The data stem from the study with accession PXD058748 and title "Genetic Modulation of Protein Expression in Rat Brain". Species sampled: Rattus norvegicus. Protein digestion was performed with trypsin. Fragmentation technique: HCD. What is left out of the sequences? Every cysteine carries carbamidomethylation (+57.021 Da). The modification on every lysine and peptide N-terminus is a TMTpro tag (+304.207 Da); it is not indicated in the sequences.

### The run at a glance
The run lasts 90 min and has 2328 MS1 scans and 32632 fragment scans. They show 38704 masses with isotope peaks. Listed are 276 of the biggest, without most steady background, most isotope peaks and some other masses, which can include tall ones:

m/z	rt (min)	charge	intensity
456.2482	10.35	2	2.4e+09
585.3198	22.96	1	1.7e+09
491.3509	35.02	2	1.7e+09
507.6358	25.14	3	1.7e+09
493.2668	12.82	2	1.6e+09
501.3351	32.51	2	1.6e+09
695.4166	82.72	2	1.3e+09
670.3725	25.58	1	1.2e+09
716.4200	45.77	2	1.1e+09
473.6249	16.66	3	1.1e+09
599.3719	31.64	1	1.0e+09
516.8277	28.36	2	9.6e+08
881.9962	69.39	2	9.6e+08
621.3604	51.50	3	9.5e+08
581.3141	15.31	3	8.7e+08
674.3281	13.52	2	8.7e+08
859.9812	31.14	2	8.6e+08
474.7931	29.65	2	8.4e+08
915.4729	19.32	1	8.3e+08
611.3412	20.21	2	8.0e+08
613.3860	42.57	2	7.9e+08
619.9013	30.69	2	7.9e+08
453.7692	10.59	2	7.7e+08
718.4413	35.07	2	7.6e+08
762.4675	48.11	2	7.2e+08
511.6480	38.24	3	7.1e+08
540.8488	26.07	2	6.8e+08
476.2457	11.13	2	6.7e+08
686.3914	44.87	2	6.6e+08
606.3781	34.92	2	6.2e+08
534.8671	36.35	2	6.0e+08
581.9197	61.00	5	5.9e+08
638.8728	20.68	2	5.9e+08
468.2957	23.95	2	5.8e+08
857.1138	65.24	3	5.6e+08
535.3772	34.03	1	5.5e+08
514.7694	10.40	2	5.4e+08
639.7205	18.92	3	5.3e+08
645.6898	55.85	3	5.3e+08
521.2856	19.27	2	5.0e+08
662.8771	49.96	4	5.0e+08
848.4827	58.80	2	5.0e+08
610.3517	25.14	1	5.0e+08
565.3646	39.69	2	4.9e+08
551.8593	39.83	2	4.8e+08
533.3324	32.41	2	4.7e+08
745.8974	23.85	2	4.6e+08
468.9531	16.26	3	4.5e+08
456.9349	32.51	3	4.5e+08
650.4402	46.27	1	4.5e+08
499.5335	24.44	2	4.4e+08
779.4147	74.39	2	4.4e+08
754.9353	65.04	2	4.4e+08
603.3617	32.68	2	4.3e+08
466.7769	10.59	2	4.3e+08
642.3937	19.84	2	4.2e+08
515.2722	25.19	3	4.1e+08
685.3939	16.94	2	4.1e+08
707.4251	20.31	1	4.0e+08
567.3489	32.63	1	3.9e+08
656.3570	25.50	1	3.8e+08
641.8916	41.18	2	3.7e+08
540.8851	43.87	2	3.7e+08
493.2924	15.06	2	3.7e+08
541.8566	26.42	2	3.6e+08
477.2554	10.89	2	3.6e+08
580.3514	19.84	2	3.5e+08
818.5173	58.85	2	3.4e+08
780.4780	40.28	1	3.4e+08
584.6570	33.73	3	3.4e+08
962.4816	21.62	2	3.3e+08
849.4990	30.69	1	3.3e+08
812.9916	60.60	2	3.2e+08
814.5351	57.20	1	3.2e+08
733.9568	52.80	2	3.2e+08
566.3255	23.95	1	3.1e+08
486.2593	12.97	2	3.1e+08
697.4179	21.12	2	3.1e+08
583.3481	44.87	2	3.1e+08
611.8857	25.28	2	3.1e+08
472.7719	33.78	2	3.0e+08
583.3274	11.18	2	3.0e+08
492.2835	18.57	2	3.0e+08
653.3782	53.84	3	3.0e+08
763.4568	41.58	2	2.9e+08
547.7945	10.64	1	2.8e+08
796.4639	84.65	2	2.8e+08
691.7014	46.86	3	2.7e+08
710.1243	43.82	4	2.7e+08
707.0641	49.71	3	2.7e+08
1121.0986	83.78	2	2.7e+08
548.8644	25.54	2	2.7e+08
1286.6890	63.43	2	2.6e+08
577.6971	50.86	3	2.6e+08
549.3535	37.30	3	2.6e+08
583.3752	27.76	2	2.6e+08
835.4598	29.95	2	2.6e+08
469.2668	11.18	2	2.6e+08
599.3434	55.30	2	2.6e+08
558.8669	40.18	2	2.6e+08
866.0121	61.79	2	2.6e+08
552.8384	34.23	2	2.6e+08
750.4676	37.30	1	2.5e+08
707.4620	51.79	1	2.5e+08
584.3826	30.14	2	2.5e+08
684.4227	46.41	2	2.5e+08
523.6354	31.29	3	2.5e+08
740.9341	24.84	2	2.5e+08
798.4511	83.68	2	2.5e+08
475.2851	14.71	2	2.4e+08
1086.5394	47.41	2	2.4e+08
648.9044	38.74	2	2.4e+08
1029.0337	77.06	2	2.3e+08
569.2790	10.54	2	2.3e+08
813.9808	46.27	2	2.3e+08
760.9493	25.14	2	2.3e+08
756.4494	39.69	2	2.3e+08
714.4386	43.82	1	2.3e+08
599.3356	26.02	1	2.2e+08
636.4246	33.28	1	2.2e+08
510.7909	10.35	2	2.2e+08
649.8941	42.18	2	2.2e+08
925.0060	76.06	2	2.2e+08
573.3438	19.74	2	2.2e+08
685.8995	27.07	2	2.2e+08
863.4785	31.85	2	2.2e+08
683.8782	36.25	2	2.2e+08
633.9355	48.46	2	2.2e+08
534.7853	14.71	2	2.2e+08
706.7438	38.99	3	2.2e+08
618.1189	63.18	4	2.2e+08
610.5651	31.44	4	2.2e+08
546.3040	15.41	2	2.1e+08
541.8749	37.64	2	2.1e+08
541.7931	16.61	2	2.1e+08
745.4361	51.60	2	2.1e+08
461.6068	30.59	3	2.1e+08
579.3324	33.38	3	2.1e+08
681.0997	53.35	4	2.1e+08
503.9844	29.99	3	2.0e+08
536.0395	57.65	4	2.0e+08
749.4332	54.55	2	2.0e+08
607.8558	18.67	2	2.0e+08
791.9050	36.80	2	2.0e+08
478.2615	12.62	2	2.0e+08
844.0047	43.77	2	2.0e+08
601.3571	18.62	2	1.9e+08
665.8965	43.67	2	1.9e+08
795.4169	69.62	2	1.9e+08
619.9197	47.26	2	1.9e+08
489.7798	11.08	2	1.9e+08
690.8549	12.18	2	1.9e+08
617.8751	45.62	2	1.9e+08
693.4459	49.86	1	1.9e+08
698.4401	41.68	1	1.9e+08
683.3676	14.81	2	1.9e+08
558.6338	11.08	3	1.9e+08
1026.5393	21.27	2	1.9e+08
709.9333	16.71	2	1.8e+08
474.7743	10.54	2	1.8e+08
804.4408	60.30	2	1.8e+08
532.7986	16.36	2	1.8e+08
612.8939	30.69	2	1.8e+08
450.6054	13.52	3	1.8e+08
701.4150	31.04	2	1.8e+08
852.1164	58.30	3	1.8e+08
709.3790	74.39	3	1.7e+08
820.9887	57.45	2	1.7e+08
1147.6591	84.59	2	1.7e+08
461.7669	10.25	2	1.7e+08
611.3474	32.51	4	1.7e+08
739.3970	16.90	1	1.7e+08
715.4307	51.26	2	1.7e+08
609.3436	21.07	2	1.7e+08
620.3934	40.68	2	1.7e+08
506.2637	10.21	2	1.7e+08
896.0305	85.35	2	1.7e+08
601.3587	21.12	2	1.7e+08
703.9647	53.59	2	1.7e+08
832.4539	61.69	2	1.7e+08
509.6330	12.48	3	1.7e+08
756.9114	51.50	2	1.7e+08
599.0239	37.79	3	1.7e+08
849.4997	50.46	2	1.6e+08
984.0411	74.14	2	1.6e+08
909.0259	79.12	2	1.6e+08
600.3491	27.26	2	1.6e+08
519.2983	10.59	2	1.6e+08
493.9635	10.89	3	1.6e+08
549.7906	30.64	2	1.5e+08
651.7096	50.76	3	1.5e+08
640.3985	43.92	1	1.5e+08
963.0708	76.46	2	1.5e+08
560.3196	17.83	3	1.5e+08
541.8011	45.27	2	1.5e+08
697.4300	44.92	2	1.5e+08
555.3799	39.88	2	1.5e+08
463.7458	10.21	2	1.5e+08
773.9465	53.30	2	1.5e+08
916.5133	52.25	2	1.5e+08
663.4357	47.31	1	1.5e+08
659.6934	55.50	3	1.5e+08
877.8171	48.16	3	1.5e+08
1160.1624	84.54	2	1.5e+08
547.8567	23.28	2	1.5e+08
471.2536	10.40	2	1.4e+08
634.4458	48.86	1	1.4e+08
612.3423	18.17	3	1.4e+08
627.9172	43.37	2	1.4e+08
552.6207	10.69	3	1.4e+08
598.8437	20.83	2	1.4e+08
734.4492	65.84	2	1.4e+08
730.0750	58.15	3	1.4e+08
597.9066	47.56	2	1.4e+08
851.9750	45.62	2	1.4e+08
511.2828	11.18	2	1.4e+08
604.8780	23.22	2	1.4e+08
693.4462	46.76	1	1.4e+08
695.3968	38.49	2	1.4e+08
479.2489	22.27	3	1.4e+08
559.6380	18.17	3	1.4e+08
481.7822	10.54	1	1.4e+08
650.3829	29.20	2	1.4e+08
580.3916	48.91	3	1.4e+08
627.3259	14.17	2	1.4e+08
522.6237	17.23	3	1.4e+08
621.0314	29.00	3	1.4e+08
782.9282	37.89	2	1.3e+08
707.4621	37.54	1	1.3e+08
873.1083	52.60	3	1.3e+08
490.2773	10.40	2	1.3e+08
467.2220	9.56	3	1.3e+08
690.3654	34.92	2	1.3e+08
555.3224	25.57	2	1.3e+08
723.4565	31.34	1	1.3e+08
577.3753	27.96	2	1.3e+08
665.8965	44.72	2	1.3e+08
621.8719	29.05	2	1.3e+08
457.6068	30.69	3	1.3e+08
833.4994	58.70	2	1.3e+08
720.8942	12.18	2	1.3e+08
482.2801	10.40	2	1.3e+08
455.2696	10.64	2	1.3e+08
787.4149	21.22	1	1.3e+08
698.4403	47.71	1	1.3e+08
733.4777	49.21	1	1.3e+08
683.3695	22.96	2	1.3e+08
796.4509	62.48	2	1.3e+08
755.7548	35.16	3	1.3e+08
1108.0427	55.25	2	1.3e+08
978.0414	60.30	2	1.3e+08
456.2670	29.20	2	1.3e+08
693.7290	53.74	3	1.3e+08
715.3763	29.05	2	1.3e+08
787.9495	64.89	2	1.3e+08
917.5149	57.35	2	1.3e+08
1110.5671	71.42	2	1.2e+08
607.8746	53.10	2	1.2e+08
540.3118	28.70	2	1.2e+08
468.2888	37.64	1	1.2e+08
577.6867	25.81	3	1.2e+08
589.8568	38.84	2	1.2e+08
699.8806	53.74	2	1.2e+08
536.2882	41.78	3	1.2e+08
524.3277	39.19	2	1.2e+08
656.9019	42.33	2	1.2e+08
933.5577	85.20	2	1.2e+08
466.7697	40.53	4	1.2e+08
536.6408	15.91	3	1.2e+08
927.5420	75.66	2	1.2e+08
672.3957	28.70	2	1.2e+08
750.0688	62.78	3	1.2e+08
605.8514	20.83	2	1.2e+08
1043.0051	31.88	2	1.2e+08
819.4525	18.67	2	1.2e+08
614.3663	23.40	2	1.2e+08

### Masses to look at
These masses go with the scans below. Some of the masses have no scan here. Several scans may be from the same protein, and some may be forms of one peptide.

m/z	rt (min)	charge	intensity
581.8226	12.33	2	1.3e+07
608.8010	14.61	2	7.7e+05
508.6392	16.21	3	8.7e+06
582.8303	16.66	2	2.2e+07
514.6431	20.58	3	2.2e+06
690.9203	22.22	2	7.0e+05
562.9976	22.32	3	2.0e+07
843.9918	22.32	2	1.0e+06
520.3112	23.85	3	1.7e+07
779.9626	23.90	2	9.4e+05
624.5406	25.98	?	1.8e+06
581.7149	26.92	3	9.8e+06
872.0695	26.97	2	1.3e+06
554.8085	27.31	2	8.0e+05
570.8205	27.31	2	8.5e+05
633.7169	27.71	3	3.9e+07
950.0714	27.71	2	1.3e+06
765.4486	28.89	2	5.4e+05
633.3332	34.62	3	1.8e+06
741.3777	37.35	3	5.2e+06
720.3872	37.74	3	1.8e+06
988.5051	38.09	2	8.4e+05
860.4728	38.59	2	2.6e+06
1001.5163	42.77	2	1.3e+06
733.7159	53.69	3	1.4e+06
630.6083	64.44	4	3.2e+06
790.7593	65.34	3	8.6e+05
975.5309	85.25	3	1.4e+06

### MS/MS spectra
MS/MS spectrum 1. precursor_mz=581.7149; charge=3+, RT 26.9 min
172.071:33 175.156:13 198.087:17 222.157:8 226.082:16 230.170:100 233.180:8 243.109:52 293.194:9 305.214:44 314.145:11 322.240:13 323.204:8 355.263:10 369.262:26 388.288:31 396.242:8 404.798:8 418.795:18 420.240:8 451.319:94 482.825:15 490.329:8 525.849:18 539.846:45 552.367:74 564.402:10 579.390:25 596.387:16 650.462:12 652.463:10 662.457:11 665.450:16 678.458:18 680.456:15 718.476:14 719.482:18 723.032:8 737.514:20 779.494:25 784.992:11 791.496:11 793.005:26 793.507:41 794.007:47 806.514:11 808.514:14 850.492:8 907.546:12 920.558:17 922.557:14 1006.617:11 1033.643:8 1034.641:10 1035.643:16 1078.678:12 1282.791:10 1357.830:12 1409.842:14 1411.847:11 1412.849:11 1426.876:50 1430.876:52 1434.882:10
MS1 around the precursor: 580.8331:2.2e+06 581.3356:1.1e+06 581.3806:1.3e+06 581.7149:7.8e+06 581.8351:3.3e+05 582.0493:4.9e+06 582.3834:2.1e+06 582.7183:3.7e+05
Peak assignments: 305.214: whole tag, 369.262: b1^2, 418.795: b2^2, 451.319: y1, 482.825: b3^2, 539.846: b4^2, 552.367: y2, 596.387: b5^2, 665.450: y3, 737.514: b1, 779.494: y4, 907.546: y5, 1006.617: y6, 1078.678: b4
Likeliest peptide: KVQNITK
How sure: 99%

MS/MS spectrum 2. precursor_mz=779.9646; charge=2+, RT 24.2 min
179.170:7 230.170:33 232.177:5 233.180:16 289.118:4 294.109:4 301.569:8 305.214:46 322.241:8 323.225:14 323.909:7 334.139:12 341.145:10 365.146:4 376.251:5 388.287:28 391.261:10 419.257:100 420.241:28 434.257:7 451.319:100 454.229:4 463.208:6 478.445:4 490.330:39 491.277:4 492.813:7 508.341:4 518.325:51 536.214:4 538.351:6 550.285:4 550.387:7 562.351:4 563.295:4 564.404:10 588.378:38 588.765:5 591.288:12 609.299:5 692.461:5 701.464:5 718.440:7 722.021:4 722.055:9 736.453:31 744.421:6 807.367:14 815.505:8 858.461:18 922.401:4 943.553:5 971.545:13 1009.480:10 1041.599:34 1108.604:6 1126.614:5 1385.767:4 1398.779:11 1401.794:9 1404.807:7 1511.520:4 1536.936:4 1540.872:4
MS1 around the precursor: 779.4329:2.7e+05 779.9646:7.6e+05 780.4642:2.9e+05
Peak assignments: 305.214: whole tag, 341.145: int(PEN), 391.261: a1, 419.257: b1, 451.319: y1, 454.229: int(PENL), 490.330: a2, 518.325: b2, 588.378: y2, 591.288: int(PENLH), 701.464: y3, 744.421: b4, 815.505: y4, 858.461: b5, 943.553: a6, 971.545: b6, 1041.599: y6, 1108.604: b7
Likeliest peptide: NVPENLHK
How sure: 99%

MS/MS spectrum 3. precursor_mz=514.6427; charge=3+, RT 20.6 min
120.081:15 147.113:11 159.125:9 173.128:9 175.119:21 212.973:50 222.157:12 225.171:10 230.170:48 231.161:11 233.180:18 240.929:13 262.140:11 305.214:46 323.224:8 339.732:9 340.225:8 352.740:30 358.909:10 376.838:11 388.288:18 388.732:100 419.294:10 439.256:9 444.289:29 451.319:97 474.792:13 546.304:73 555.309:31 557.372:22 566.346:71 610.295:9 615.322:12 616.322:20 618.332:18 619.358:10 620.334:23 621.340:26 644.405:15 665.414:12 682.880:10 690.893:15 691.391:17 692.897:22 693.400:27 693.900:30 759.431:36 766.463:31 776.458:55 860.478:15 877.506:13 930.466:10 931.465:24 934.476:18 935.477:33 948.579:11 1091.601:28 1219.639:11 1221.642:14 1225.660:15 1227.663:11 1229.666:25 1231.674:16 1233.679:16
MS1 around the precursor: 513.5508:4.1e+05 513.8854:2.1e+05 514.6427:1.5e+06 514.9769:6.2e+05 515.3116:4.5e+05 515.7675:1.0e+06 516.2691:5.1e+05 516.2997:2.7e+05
Peak assignments: 231.161: b1^2, 305.214: whole tag, 388.732: b4^2, 439.256: b5^2, 451.319: y1, 546.304: b7^2, 557.372: b2-17, 566.346: y2, 644.405: b3-17, 665.414: y3, 759.431: b4-17, 766.463: y4, 776.458: b4, 860.478: b5-17, 877.506: b5, 1091.601: b7
Likeliest peptide: RLSDTVDK
How sure: 99%

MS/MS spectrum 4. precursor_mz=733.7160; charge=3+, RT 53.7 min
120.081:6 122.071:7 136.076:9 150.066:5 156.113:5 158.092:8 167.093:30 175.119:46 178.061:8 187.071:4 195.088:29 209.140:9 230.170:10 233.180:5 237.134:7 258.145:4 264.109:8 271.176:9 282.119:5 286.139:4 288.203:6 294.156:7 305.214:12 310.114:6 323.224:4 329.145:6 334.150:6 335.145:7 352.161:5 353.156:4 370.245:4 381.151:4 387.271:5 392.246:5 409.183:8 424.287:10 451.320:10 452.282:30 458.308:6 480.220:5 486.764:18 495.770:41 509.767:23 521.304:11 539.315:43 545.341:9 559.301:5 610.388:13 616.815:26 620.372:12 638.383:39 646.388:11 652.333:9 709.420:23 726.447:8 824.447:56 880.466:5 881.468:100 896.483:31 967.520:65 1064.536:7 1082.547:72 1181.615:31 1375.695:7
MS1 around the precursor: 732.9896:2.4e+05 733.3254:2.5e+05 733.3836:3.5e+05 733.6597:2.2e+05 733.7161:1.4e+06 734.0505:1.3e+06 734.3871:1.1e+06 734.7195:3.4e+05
Peak assignments: 120.081: imm. F, 136.076: imm. Y, 158.092: y1-17, 167.093: int(GH-28), 175.119: y1, 187.071: int(AD), 195.088: int(GH), 209.140: int(HV-28), 237.134: int(HV), 258.145: int(SVA), 271.176: y2-17, 286.139: int(VAD), 288.203: y2, 294.156: int(GHV), 305.214: whole tag, 310.114: int(DGH), 352.161: int(HVD), 370.245: y3-17, 381.151: int(ADGH), 387.271: y3, 409.183: int(DGHV), 424.287: a1, 452.282: b1, 458.308: y4, 509.767: b7^2, 521.304: b2-18, 539.315: b2, 545.341: y5, 559.301: b8^2, 610.388: a3, 616.815: b9^2, 620.372: b3-18, 638.383: b3, 646.388: y6, 652.333: b10^2, 709.420: b4, 824.447: b5, 881.468: b6, 896.483: y8, 967.520: y9, 1064.536: y10-18, 1082.547: y10, 1181.615: y11, 1375.695: y13
Likeliest peptide: FSVADGHVDAYSTSAVLR
How sure: 99%

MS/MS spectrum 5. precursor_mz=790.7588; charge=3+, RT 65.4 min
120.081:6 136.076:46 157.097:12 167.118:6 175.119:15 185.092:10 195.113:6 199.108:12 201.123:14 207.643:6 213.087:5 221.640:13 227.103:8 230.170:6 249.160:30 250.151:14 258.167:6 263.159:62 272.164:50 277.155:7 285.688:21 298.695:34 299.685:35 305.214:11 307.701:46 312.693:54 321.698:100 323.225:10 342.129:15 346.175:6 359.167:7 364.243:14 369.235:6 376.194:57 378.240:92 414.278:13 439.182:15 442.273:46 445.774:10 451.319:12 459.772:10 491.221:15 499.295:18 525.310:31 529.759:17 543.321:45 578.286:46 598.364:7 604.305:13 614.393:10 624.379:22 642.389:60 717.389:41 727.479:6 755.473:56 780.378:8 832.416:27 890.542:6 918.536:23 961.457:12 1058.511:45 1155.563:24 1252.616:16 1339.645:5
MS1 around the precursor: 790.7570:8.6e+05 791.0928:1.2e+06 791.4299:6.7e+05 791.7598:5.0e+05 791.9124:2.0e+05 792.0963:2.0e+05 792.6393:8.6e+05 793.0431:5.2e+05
Peak assignments: 136.076: imm. Y, 157.097: int(SP-28), 167.118: int(PP-28), 175.119: y1, 185.092: int(SP), 195.113: int(PP), 199.108: int(PE-28), 201.123: int(TV), 221.640: b1^2, 227.103: int(PE), 249.160: int(LY-28), 263.159: b2-18^2, 272.164: b2^2, 277.155: int(LY), 305.214: whole tag, 312.693: b3-18^2, 321.698: b3^2, 342.129: int(PED), 359.167: y3-17, 369.235: b4-18^2, 376.194: y3, 378.240: b4^2, 414.278: a1, 439.182: int(PPED), 442.273: b1, 459.772: b5^2, 491.221: y4, 525.310: b2-18, 529.759: y9^2, 543.321: b2, 578.286: y10^2, 604.305: y5, 614.393: a3, 624.379: b3-18, 642.389: b3, 717.389: y6, 727.479: a4, 755.473: b4, 832.416: y7, 890.542: a5, 918.536: b5, 961.457: y8, 1058.511: y9, 1155.563: y10, 1252.616: y11, 1339.645: y12
Likeliest peptide: HTVLYISPPPEDLLDNSR
How sure: 99%

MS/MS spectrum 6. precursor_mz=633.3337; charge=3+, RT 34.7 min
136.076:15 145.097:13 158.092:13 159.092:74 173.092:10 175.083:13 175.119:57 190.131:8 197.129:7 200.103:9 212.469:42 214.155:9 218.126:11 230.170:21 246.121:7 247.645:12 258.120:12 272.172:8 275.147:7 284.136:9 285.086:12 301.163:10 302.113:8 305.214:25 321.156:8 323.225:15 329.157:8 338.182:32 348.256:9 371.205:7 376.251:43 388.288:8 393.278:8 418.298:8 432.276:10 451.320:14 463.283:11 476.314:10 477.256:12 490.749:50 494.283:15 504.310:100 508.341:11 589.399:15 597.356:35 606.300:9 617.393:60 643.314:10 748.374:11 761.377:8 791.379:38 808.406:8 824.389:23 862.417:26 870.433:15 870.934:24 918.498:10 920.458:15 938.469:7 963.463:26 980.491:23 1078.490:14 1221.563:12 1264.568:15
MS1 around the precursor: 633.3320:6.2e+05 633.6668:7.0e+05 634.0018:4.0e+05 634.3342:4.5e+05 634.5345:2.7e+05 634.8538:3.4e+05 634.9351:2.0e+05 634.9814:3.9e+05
Peak assignments: 136.076: imm. Y, 145.097: int(TA-28), 158.092: y1-17, 159.092: imm. W, 173.092: int(TA), 175.119: y1, 247.645: y3^2, 302.113: int(WD), 305.214: whole tag, 321.156: y2-17, 338.182: y2, 348.256: a1, 376.251: b1, 476.314: a2, 477.256: y3-17, 490.749: y8^2, 494.283: y3, 504.310: b2, 589.399: a3, 606.300: y4-17, 617.393: b3, 791.379: y6-17, 808.406: y6, 862.417: y7-17, 918.498: b5, 963.463: y8-17, 980.491: y8, 1078.490: y9-17, 1264.568: y10-17
Likeliest peptide: AQIWDTAGQERYR
How sure: 99%

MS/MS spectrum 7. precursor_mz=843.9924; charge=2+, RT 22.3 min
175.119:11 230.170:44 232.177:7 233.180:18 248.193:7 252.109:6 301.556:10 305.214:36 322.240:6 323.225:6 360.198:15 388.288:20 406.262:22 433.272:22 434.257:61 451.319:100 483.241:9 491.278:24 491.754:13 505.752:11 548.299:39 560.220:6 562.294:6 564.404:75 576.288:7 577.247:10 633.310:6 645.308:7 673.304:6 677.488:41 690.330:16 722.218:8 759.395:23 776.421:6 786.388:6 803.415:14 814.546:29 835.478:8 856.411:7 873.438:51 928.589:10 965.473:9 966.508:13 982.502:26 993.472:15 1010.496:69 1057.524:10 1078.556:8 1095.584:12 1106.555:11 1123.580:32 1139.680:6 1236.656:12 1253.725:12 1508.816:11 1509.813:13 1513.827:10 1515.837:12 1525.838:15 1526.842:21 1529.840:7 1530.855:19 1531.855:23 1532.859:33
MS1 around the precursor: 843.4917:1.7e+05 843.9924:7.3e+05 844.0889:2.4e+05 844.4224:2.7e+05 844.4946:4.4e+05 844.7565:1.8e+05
Peak assignments: 252.109: int(NH), 305.214: whole tag, 406.262: a1, 434.257: b1, 451.319: y1, 491.278: b2, 505.752: b7^2, 548.299: b3, 562.294: b8^2, 564.404: y2, 576.288: int(PNNHL), 677.488: y3, 759.395: b5, 814.546: y4, 835.478: prec-17^2, 856.411: b6-17, 873.438: b6, 928.589: y5, 982.502: a7, 993.472: b7-17, 1010.496: b7, 1095.584: a8, 1106.555: b8-17, 1123.580: b8, 1139.680: y7, 1236.656: b9, 1253.725: y9
Likeliest peptide: EGGPNNHLLK
How sure: 99%

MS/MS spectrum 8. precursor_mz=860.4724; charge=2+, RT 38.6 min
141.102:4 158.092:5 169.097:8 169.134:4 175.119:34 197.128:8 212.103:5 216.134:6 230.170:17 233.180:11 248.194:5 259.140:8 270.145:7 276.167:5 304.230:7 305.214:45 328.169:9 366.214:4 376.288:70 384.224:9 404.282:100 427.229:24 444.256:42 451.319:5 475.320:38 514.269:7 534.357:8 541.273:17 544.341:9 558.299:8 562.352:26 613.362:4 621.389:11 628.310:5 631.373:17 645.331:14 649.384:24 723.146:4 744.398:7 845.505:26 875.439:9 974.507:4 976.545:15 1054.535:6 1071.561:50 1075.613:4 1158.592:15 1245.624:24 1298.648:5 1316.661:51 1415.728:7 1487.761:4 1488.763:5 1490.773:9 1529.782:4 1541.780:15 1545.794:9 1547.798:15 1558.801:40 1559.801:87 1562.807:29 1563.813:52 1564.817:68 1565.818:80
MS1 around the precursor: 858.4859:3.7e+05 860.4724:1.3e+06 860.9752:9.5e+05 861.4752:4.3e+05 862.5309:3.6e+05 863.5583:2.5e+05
Peak assignments: 141.102: int(PA-28), 158.092: y1-17, 169.097: int(PA), 169.134: int(PV-28), 175.119: y1, 197.128: int(PV), 212.103: int(NP), 259.140: y2-17, 270.145: int(PAT), 276.167: y2, 305.214: whole tag, 328.169: int(PVM), 376.288: a1, 404.282: b1, 427.229: y4-17, 444.256: y4, 475.320: b2, 514.269: int(PVMVS), 534.357: a3, 541.273: y5-17, 544.341: b3-18, 558.299: y5, 562.352: b3, 621.389: a4, 628.310: y6-17, 631.373: b4-18, 645.331: y6, 649.384: b4, 744.398: y7, 845.505: b6, 875.439: y8, 974.507: y9, 976.545: b7, 1054.535: y10-17, 1071.561: y10, 1075.613: b8, 1158.592: y11, 1245.624: y12, 1298.648: y13-18, 1316.661: y13
Likeliest peptide: VASSPVMVSNPATR
How sure: 99%

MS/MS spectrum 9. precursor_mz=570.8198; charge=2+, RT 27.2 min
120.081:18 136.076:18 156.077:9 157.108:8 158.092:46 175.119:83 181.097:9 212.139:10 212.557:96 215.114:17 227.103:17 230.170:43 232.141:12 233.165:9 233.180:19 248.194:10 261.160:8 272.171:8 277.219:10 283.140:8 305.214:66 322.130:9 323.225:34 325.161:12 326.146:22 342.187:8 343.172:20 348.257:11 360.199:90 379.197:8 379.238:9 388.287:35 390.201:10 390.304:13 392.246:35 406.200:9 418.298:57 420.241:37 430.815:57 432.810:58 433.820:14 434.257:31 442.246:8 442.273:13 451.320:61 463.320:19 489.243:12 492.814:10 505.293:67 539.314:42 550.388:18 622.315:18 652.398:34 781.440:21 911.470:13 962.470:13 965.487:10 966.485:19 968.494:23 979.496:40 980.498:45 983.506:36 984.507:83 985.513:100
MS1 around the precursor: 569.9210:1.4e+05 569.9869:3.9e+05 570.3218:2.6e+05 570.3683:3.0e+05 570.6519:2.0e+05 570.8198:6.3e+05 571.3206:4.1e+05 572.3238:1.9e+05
Peak assignments: 120.081: imm. F, 157.108: y1-18, 158.092: y1-17, 175.119: y1, 215.114: y2-17, 232.141: y2, 305.214: whole tag, 342.187: y3-18, 343.172: y3-17, 360.199: y3, 390.201: int(FLE), 392.246: b1, 489.243: y4, 539.314: b2, 652.398: b3, 781.440: b4
Likeliest peptide: SFLEQGR
How sure: 98%

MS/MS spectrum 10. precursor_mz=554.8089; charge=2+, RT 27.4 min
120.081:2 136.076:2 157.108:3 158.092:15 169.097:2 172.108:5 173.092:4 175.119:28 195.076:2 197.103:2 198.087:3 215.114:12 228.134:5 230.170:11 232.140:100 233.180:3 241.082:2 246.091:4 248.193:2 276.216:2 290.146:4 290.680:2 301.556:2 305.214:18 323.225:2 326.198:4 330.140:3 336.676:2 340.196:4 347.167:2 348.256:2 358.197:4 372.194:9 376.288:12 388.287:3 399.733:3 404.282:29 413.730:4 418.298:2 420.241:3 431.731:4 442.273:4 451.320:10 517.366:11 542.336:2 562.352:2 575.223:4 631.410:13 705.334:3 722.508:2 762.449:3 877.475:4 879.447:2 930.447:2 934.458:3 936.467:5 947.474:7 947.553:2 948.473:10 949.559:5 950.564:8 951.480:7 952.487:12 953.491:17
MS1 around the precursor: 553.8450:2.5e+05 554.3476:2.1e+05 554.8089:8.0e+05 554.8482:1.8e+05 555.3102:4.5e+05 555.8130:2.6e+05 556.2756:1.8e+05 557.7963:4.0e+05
Peak assignments: 157.108: y1-18, 158.092: y1-17, 175.119: y1, 215.114: y2-17, 228.134: int(IN), 232.140: y2, 246.091: int(NM), 305.214: whole tag, 330.140: y3-17, 347.167: y3, 376.288: a1, 404.282: b1, 517.366: b2, 575.223: y5-17, 631.410: b3, 705.334: y6, 762.449: b4, 877.475: b5
Likeliest peptide: VINMDGR
How sure: 99%

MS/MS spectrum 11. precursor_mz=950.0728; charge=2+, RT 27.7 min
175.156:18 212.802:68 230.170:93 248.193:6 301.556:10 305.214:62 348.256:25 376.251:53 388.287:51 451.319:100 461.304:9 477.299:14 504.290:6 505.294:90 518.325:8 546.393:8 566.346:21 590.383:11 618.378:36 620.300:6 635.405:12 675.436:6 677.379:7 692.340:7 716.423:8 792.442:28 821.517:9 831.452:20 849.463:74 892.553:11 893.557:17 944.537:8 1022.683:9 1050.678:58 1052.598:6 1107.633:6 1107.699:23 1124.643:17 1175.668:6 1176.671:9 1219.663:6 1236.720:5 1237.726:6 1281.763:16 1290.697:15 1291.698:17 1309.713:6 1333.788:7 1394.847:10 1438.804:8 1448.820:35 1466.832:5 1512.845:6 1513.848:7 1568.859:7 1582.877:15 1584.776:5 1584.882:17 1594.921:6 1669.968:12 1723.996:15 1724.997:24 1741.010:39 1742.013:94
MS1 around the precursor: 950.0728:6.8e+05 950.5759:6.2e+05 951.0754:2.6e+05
Peak assignments: 305.214: whole tag, 348.256: a1, 376.251: b1, 451.319: y1, 477.299: a2, 505.294: b2, 546.393: int(IK), 566.346: y2, 590.383: a3, 618.378: b3, 675.436: int(EIK), 677.379: y3-18, 716.423: int(KGPE), 792.442: y4, 831.452: y5-18, 849.463: y5, 1022.683: a4, 1050.678: b4, 1107.699: b5, 1281.763: y6, 1333.788: b7, 1394.847: y7, 1448.820: b8
Likeliest peptide: AEIKGPEDK
How sure: 99%

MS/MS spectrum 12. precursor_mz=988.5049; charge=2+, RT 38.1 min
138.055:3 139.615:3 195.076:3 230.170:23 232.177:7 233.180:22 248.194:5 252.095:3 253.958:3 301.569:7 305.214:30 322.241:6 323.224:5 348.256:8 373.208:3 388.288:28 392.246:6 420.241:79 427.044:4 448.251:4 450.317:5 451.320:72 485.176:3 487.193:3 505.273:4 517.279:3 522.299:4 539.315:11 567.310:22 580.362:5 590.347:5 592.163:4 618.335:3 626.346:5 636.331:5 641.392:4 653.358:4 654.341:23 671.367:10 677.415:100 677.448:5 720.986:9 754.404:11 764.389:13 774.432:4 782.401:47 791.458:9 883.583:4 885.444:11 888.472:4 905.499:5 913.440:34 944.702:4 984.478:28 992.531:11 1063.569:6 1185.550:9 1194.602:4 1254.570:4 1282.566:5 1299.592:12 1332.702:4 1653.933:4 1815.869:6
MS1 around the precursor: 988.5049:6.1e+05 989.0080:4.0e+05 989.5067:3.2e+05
Peak assignments: 305.214: whole tag, 392.246: a1, 420.241: b1, 451.320: y1, 539.315: a2, 567.310: b2, 580.362: y2, 626.346: a3, 636.331: b3-18, 654.341: b3, 677.415: y3, 754.404: a4, 764.389: b4-18, 774.432: y4-17, 782.401: b4, 791.458: y4, 885.444: a5, 888.472: y5-17, 905.499: y5, 913.440: b5, 984.478: b6, 992.531: y6, 1063.569: y7, 1185.550: b8, 1194.602: y8, 1282.566: b9-17, 1299.592: b9
Likeliest peptide: DFSQMASNNPEK
How sure: 99%

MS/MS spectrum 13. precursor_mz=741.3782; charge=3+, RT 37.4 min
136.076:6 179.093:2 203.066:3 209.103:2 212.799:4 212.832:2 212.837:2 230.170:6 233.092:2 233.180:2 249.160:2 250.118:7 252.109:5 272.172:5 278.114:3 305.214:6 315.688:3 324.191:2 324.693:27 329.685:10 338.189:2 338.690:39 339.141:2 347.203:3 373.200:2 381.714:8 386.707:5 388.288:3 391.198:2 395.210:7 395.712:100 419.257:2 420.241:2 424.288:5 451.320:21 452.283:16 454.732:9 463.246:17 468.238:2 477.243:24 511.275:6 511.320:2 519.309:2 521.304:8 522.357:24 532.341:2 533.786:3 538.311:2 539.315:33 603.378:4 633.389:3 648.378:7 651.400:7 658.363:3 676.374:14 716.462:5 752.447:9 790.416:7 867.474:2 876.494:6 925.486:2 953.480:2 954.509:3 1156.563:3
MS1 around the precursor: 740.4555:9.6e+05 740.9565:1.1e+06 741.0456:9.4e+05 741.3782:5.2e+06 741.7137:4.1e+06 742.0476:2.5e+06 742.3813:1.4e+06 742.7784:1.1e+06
Peak assignments: 136.076: imm. Y, 203.066: int(SD), 250.118: int(NY-28), 252.109: int(HN), 278.114: int(NY), 305.214: whole tag, 329.685: b3-18^2, 338.690: b3^2, 339.141: int(SHN), 386.707: b4-18^2, 391.198: int(NYL), 395.712: b4^2, 424.288: a1, 451.320: y1, 452.283: b1, 468.238: b5-18^2, 477.243: b5^2, 511.320: a2, 521.304: b2-18, 522.357: y2, 533.786: b6^2, 539.315: b2, 633.389: y3-18, 648.378: a3, 651.400: y3, 658.363: b3-18, 676.374: b3, 752.447: y4, 790.416: b4, 867.474: y5, 925.486: a5, 953.480: b5, 954.509: y6, 1156.563: y8
Likeliest peptide: FSHNYLSDSDTEAK
How sure: 99%

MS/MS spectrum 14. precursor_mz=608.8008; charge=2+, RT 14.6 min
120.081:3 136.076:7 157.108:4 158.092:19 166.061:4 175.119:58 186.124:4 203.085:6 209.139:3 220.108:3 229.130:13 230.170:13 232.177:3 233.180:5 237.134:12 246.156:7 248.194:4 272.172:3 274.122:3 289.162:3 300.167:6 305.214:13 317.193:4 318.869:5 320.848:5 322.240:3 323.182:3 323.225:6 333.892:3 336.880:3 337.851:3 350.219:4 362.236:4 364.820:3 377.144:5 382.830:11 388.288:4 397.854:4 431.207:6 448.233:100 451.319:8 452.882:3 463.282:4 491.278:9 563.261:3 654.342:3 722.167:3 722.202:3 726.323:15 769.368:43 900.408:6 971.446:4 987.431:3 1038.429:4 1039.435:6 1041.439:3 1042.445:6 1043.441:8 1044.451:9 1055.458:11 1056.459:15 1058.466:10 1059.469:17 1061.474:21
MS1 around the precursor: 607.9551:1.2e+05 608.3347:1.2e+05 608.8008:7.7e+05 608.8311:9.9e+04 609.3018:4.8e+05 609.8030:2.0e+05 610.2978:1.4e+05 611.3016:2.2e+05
Peak assignments: 136.076: imm. Y, 157.108: y1-18, 158.092: y1-17, 175.119: y1, 203.085: int(MA), 229.130: y2-17, 246.156: y2, 274.122: int(MAA), 300.167: y3-17, 305.214: whole tag, 317.193: y3, 362.236: b1, 431.207: y4-17, 448.233: y4, 463.282: a2, 491.278: b2, 563.261: y5, 654.342: b3, 726.323: y6, 769.368: b4, 900.408: b5, 971.446: b6
Likeliest peptide: GEYDMAAR
How sure: 99%

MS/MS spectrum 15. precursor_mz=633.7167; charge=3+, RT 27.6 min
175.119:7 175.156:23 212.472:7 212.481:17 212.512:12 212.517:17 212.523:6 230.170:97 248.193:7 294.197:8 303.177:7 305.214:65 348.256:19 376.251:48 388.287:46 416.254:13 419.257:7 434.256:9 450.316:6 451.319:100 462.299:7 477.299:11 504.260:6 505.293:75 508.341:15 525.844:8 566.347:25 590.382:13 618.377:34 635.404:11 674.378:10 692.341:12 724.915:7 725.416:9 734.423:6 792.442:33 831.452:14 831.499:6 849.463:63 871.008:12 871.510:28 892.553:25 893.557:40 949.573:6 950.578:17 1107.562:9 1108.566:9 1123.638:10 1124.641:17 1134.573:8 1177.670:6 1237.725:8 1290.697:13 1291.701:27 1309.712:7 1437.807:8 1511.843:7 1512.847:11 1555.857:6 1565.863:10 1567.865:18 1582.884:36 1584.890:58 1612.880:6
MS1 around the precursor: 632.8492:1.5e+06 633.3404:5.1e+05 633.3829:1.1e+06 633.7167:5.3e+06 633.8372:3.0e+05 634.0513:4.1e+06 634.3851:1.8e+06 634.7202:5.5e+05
Same neutral mass as scan 11, at another charge and at about the same time. Recurring here: scan 11's b1, b2, b3, y1, y2, y4 and y5.
Peak assignments: 305.214: whole tag, 348.256: a1, 376.251: b1, 451.319: y1, 477.299: a2, 505.293: b2, 525.844: b4^2, 566.347: y2, 590.382: a3, 618.377: b3, 724.915: b8^2, 725.416: b8^2+i, 792.442: y4, 831.452: y5-18, 849.463: y5
Likeliest peptide: AEIKGPEDK
How sure: 99%

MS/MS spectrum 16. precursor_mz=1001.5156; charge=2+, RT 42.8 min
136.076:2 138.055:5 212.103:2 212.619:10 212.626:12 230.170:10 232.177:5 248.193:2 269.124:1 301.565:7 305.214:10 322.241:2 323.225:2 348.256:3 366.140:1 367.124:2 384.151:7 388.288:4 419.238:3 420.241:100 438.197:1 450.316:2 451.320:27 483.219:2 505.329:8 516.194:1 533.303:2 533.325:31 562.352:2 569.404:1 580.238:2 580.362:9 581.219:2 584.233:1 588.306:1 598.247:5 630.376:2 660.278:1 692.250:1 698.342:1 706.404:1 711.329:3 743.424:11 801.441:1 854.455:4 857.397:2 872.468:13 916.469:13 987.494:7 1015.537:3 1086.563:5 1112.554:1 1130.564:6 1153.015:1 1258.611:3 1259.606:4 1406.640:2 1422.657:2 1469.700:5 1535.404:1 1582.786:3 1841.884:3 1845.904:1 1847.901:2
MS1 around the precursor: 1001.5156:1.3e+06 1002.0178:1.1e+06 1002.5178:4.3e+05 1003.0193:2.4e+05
Peak assignments: 136.076: imm. Y, 212.103: int(PN), 269.124: int(PNG), 305.214: whole tag, 384.151: int(PNGD), 420.241: b1, 451.320: y1, 483.219: int(PNGDV), 505.329: a2, 533.325: b2, 562.352: y2-18, 580.362: y2, 598.247: int(PNGDVD), 630.376: b3, 743.424: y3, 801.441: b5, 854.455: y4-18, 872.468: y4, 916.469: b6, 987.494: y5, 1015.537: b7, 1086.563: y6, 1112.554: b8-18, 1130.564: b8, 1258.611: y8, 1259.606: b9, 1422.657: b10, 1469.700: y10, 1582.786: y11
Likeliest peptide: DLPNGDVDEYEK
How sure: 99%

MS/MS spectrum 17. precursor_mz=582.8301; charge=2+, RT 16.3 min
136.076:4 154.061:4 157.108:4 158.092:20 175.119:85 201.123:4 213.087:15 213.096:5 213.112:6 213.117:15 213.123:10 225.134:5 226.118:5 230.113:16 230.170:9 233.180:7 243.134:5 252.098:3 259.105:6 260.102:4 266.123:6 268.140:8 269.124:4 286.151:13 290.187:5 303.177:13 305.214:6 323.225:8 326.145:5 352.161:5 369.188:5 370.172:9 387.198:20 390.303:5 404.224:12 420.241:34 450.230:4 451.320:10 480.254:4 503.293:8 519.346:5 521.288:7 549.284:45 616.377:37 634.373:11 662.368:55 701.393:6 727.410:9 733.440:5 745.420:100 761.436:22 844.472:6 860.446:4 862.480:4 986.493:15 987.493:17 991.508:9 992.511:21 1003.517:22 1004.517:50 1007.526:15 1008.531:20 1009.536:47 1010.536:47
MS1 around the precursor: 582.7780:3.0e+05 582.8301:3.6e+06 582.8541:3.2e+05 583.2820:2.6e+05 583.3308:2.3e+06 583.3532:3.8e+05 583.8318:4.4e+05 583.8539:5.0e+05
Peak assignments: 157.108: y1-18, 158.092: y1-17, 175.119: y1, 201.123: int(VT), 230.113: int(TQ), 243.134: int(EL), 286.151: y2-17, 303.177: y2, 305.214: whole tag, 387.198: y3-17, 404.224: y3, 420.241: b1, 503.293: y4, 521.288: a2, 549.284: b2, 616.377: y5, 634.373: a3, 662.368: b3, 727.410: y6-18, 733.440: a4, 745.420: y6, 761.436: b4, 844.472: b5-18, 862.480: b5
Likeliest peptide: DELVTQR
How sure: 95%

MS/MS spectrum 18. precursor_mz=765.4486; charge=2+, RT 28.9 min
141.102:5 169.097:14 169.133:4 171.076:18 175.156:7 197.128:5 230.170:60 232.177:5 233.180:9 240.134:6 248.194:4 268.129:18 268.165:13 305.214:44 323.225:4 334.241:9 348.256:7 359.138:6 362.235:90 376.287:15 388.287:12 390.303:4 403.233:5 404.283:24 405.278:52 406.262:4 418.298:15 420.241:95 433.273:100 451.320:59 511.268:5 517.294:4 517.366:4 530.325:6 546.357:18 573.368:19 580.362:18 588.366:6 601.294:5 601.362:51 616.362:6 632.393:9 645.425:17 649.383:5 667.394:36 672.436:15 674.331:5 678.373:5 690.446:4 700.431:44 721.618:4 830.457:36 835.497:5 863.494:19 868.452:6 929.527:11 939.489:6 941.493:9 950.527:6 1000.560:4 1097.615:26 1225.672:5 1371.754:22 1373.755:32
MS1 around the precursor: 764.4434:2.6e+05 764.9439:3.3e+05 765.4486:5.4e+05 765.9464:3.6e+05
Peak assignments: 141.102: int(AP-28), 169.097: int(AP), 240.134: int(APA), 268.165: int(PAV), 305.214: whole tag, 334.241: a1, 362.235: b1, 405.278: a2, 433.273: b2, 451.320: y1, 530.325: b3, 573.368: a4, 580.362: y2, 601.362: b4, 649.383: y3-18, 667.394: y3, 672.436: a5, 700.431: b5, 830.457: y4, 835.497: a6, 863.494: b6, 929.527: y5, 950.527: b7, 1000.560: y6, 1097.615: y7
Likeliest peptide: GAPAVYSEK
How sure: 90%

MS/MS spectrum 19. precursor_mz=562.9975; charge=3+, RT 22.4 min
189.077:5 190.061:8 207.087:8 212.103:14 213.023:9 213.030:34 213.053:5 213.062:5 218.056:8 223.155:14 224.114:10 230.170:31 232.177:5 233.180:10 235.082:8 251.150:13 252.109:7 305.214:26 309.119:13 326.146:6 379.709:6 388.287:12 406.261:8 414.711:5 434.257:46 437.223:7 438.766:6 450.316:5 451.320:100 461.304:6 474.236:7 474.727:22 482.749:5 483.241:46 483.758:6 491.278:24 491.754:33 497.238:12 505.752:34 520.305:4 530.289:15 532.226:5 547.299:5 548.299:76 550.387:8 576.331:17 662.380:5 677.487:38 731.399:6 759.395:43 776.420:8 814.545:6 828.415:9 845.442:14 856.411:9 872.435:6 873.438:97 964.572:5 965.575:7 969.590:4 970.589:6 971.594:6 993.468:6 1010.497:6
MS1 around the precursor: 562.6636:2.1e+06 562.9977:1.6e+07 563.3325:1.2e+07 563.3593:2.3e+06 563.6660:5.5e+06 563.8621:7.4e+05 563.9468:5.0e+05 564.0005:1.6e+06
Same neutral mass as scan 7, at another charge and at about the same time. The peaks in common include scan 7's b3, b5, b6, b7, b7^2, y1, y3 and y4.
Peak assignments: 212.103: int(PN), 223.155: int(HL-28), 224.114: int(NH-28), 251.150: int(HL), 252.109: int(NH), 305.214: whole tag, 326.146: int(PNN), 406.261: a1, 434.257: b1, 451.320: y1, 491.278: b2, 497.238: b7-17^2, 505.752: b7^2, 520.305: a3, 530.289: b3-18, 548.299: b3, 677.487: y3, 731.399: a5, 759.395: b5, 814.545: y4, 845.442: a6, 856.411: b6-17, 873.438: b6, 993.468: b7-17, 1010.497: b7
Likeliest peptide: EGGPNNHLLK
How sure: 99%

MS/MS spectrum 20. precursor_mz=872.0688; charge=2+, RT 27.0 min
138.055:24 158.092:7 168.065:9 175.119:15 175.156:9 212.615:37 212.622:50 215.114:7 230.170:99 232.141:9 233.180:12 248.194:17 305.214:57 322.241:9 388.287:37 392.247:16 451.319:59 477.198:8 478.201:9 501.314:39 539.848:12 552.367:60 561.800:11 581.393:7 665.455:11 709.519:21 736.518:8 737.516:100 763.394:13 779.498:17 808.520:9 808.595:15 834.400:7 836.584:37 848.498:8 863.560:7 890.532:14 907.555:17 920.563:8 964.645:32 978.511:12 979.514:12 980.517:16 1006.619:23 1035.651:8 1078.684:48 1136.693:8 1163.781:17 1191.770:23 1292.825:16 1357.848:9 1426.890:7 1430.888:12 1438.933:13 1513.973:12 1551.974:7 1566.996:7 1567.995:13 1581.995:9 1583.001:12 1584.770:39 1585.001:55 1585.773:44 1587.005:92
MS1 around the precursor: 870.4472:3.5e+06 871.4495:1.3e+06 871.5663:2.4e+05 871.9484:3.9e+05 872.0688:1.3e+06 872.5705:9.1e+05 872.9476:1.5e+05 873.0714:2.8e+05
The same neutral mass as scan 1, at another charge and at about the same time. Recurring here: scan 1's b4, b4^2, y1, y2, y3, y4, y5 and y6.
Peak assignments: 305.214: whole tag, 451.319: y1, 539.848: b4^2, 552.367: y2, 665.455: y3, 709.519: a1, 737.516: b1, 779.498: y4, 808.595: a2, 836.584: b2, 863.560: prec-17^2, 890.532: y5-17, 907.555: y5, 964.645: b3, 1006.619: y6, 1078.684: b4, 1163.781: a5, 1191.770: b5, 1292.825: b6
Likeliest peptide: KVQNITK
How sure: 99%

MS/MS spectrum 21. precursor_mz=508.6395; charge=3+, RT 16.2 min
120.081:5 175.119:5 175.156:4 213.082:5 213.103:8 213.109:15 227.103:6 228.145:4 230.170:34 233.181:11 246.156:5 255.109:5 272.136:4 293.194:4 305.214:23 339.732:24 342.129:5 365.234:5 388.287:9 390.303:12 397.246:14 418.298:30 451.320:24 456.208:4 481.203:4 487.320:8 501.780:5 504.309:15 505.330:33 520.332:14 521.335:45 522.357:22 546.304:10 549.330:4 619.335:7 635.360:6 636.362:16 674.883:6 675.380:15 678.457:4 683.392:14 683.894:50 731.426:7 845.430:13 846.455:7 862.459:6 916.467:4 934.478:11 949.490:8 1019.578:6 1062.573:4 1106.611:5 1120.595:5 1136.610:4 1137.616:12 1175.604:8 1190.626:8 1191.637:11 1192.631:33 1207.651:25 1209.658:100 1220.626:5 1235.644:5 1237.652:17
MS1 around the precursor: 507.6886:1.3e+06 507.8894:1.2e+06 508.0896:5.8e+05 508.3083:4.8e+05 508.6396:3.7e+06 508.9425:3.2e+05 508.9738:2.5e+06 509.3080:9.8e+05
Peak assignments: 305.214: whole tag, 339.732: y3^2, 342.129: int(PED), 390.303: a1, 397.246: y4^2, 418.298: b1, 451.320: y1, 487.320: b2-18, 501.780: b6^2, 505.330: b2, 522.357: y2, 678.457: y3, 731.426: b4, 846.455: b5, 1019.578: y6, 1106.611: y7
Likeliest peptide: LSPEDRAK
How sure: 99%

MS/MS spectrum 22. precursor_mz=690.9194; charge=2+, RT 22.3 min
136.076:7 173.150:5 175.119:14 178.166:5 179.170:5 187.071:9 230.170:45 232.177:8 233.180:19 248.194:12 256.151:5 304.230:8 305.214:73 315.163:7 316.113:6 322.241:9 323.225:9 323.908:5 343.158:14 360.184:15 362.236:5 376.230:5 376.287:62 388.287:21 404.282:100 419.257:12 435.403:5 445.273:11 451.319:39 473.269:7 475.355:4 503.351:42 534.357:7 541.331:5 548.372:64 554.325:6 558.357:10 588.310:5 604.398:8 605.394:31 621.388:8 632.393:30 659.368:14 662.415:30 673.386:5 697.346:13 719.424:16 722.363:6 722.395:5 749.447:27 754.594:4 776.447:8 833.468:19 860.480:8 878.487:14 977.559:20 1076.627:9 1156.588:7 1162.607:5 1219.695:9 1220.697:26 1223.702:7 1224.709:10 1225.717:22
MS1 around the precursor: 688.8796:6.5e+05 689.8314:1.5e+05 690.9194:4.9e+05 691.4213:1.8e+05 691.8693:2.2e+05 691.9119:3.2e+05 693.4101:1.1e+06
Peak assignments: 305.214: whole tag, 376.287: a1, 404.282: b1, 451.319: y1, 475.355: a2, 503.351: b2, 548.372: y2, 604.398: a3, 605.394: y3, 632.393: b3, 662.415: y4, 719.424: b4, 749.447: y5, 776.447: b5, 833.468: b6, 860.480: y6-18, 878.487: y6, 977.559: y7
Likeliest peptide: VVESGGPK
How sure: 99%

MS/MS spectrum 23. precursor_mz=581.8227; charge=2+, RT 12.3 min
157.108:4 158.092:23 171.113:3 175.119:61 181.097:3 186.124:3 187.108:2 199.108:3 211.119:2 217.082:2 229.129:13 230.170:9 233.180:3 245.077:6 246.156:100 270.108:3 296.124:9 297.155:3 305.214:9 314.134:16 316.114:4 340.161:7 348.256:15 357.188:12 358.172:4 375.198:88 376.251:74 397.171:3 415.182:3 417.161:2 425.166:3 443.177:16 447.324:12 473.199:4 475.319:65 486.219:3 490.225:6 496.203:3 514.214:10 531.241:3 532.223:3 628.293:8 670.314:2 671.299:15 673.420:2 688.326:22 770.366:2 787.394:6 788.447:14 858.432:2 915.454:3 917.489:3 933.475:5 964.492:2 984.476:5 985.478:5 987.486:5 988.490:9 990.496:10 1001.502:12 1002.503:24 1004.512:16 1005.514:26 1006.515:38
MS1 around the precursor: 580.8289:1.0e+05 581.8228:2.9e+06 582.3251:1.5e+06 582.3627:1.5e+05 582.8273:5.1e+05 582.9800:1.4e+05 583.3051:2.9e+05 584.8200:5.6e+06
Peak assignments: 157.108: y1-18, 158.092: y1-17, 171.113: int(PT-28), 175.119: y1, 181.097: int(PT-18), 199.108: int(PT), 217.082: int(TD), 229.129: y2-17, 245.077: int(DE), 246.156: y2, 296.124: int(PTD-18), 305.214: whole tag, 314.134: int(PTD), 316.114: int(DEA), 348.256: a1, 357.188: y3-18, 358.172: y3-17, 375.198: y3, 376.251: b1, 417.161: int(TDEA), 443.177: int(PTDE), 447.324: a2, 473.199: y4-17, 475.319: b2, 490.225: y4, 514.214: int(PTDEA), 670.314: y6-18, 671.299: y6-17, 673.420: b4, 688.326: y6, 770.366: y7-17, 787.394: y7, 788.447: b5, 917.489: b6
Likeliest peptide: AVPTDEAR
How sure: 99%

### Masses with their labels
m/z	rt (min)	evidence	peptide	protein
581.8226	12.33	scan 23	AVPTDEAR	Rab11a (or a close relative)
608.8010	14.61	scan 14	GEYDMAAR	Vps41
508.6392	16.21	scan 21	LSPEDRAK	Uchl1
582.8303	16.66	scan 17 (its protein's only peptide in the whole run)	DELVTQR	Ccdc186 (rests on one peptide)
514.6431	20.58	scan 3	RLSDTVDK	Ppfia1
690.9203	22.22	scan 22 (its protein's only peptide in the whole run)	VVESGGPK	Heatr1 (rests on one peptide)
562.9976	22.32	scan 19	EGGPNNHLLK	Cpe
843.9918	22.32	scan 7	EGGPNNHLLK	Cpe
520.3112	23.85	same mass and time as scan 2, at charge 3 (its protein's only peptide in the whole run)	NVPENLHK	Lactb2 (rests on one peptide)
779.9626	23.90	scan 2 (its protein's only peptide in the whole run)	NVPENLHK	Lactb2 (rests on one peptide)
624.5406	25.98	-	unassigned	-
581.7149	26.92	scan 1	KVQNITK	Slc1a3
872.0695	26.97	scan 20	KVQNITK	Slc1a3
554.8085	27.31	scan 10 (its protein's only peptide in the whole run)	VINMDGR	Abcd2 (rests on one peptide)
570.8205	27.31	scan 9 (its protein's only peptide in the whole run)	SFLEQGR	Abca2 (rests on one peptide)
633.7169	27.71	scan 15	AEIKGPEDK	Atp5f1c
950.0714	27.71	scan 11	AEIKGPEDK	Atp5f1c
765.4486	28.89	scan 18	GAPAVYSEK	Myo18a
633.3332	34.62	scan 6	AQIWDTAGQERYR	Rab11a (or a close relative)
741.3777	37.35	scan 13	FSHNYLSDSDTEAK	Myo18a
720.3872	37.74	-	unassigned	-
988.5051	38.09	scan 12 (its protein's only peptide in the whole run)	DFSQMASNNPEK	Acap2 (rests on one peptide)
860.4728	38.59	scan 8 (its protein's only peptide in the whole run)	VASSPVMVSNPATR	Hcfc1 (rests on one peptide)
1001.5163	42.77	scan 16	DLPNGDVDEYEK	Ddx50
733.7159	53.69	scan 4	FSVADGHVDAYSTSAVLR	Ppfia1
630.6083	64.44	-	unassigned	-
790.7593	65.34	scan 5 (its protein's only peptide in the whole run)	HTVLYISPPPEDLLDNSR	Nfat5 (rests on one peptide)
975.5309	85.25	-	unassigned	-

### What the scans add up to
- Scans 3 and 4: 2 peptides of PTPRF interacting protein alpha 1 (Ppfia1, A0A0G2K3L9). These scans cover residues 470-477 and 560-577 of its 1266 residues.
- Scans 6 and 23: 2 peptides of Ras-related protein Rab-11A (Rab11a, P62494). These scans cover residues 62-74 and 133-140 of its 216 residues. Each could also come from a close relative.
- Scans 13 and 18: 2 peptides of Unconventional myosin-XVIIIa (Myo18a, D3ZFD0). These scans cover residues 449-457 and 2025-2038 of its 2044 residues.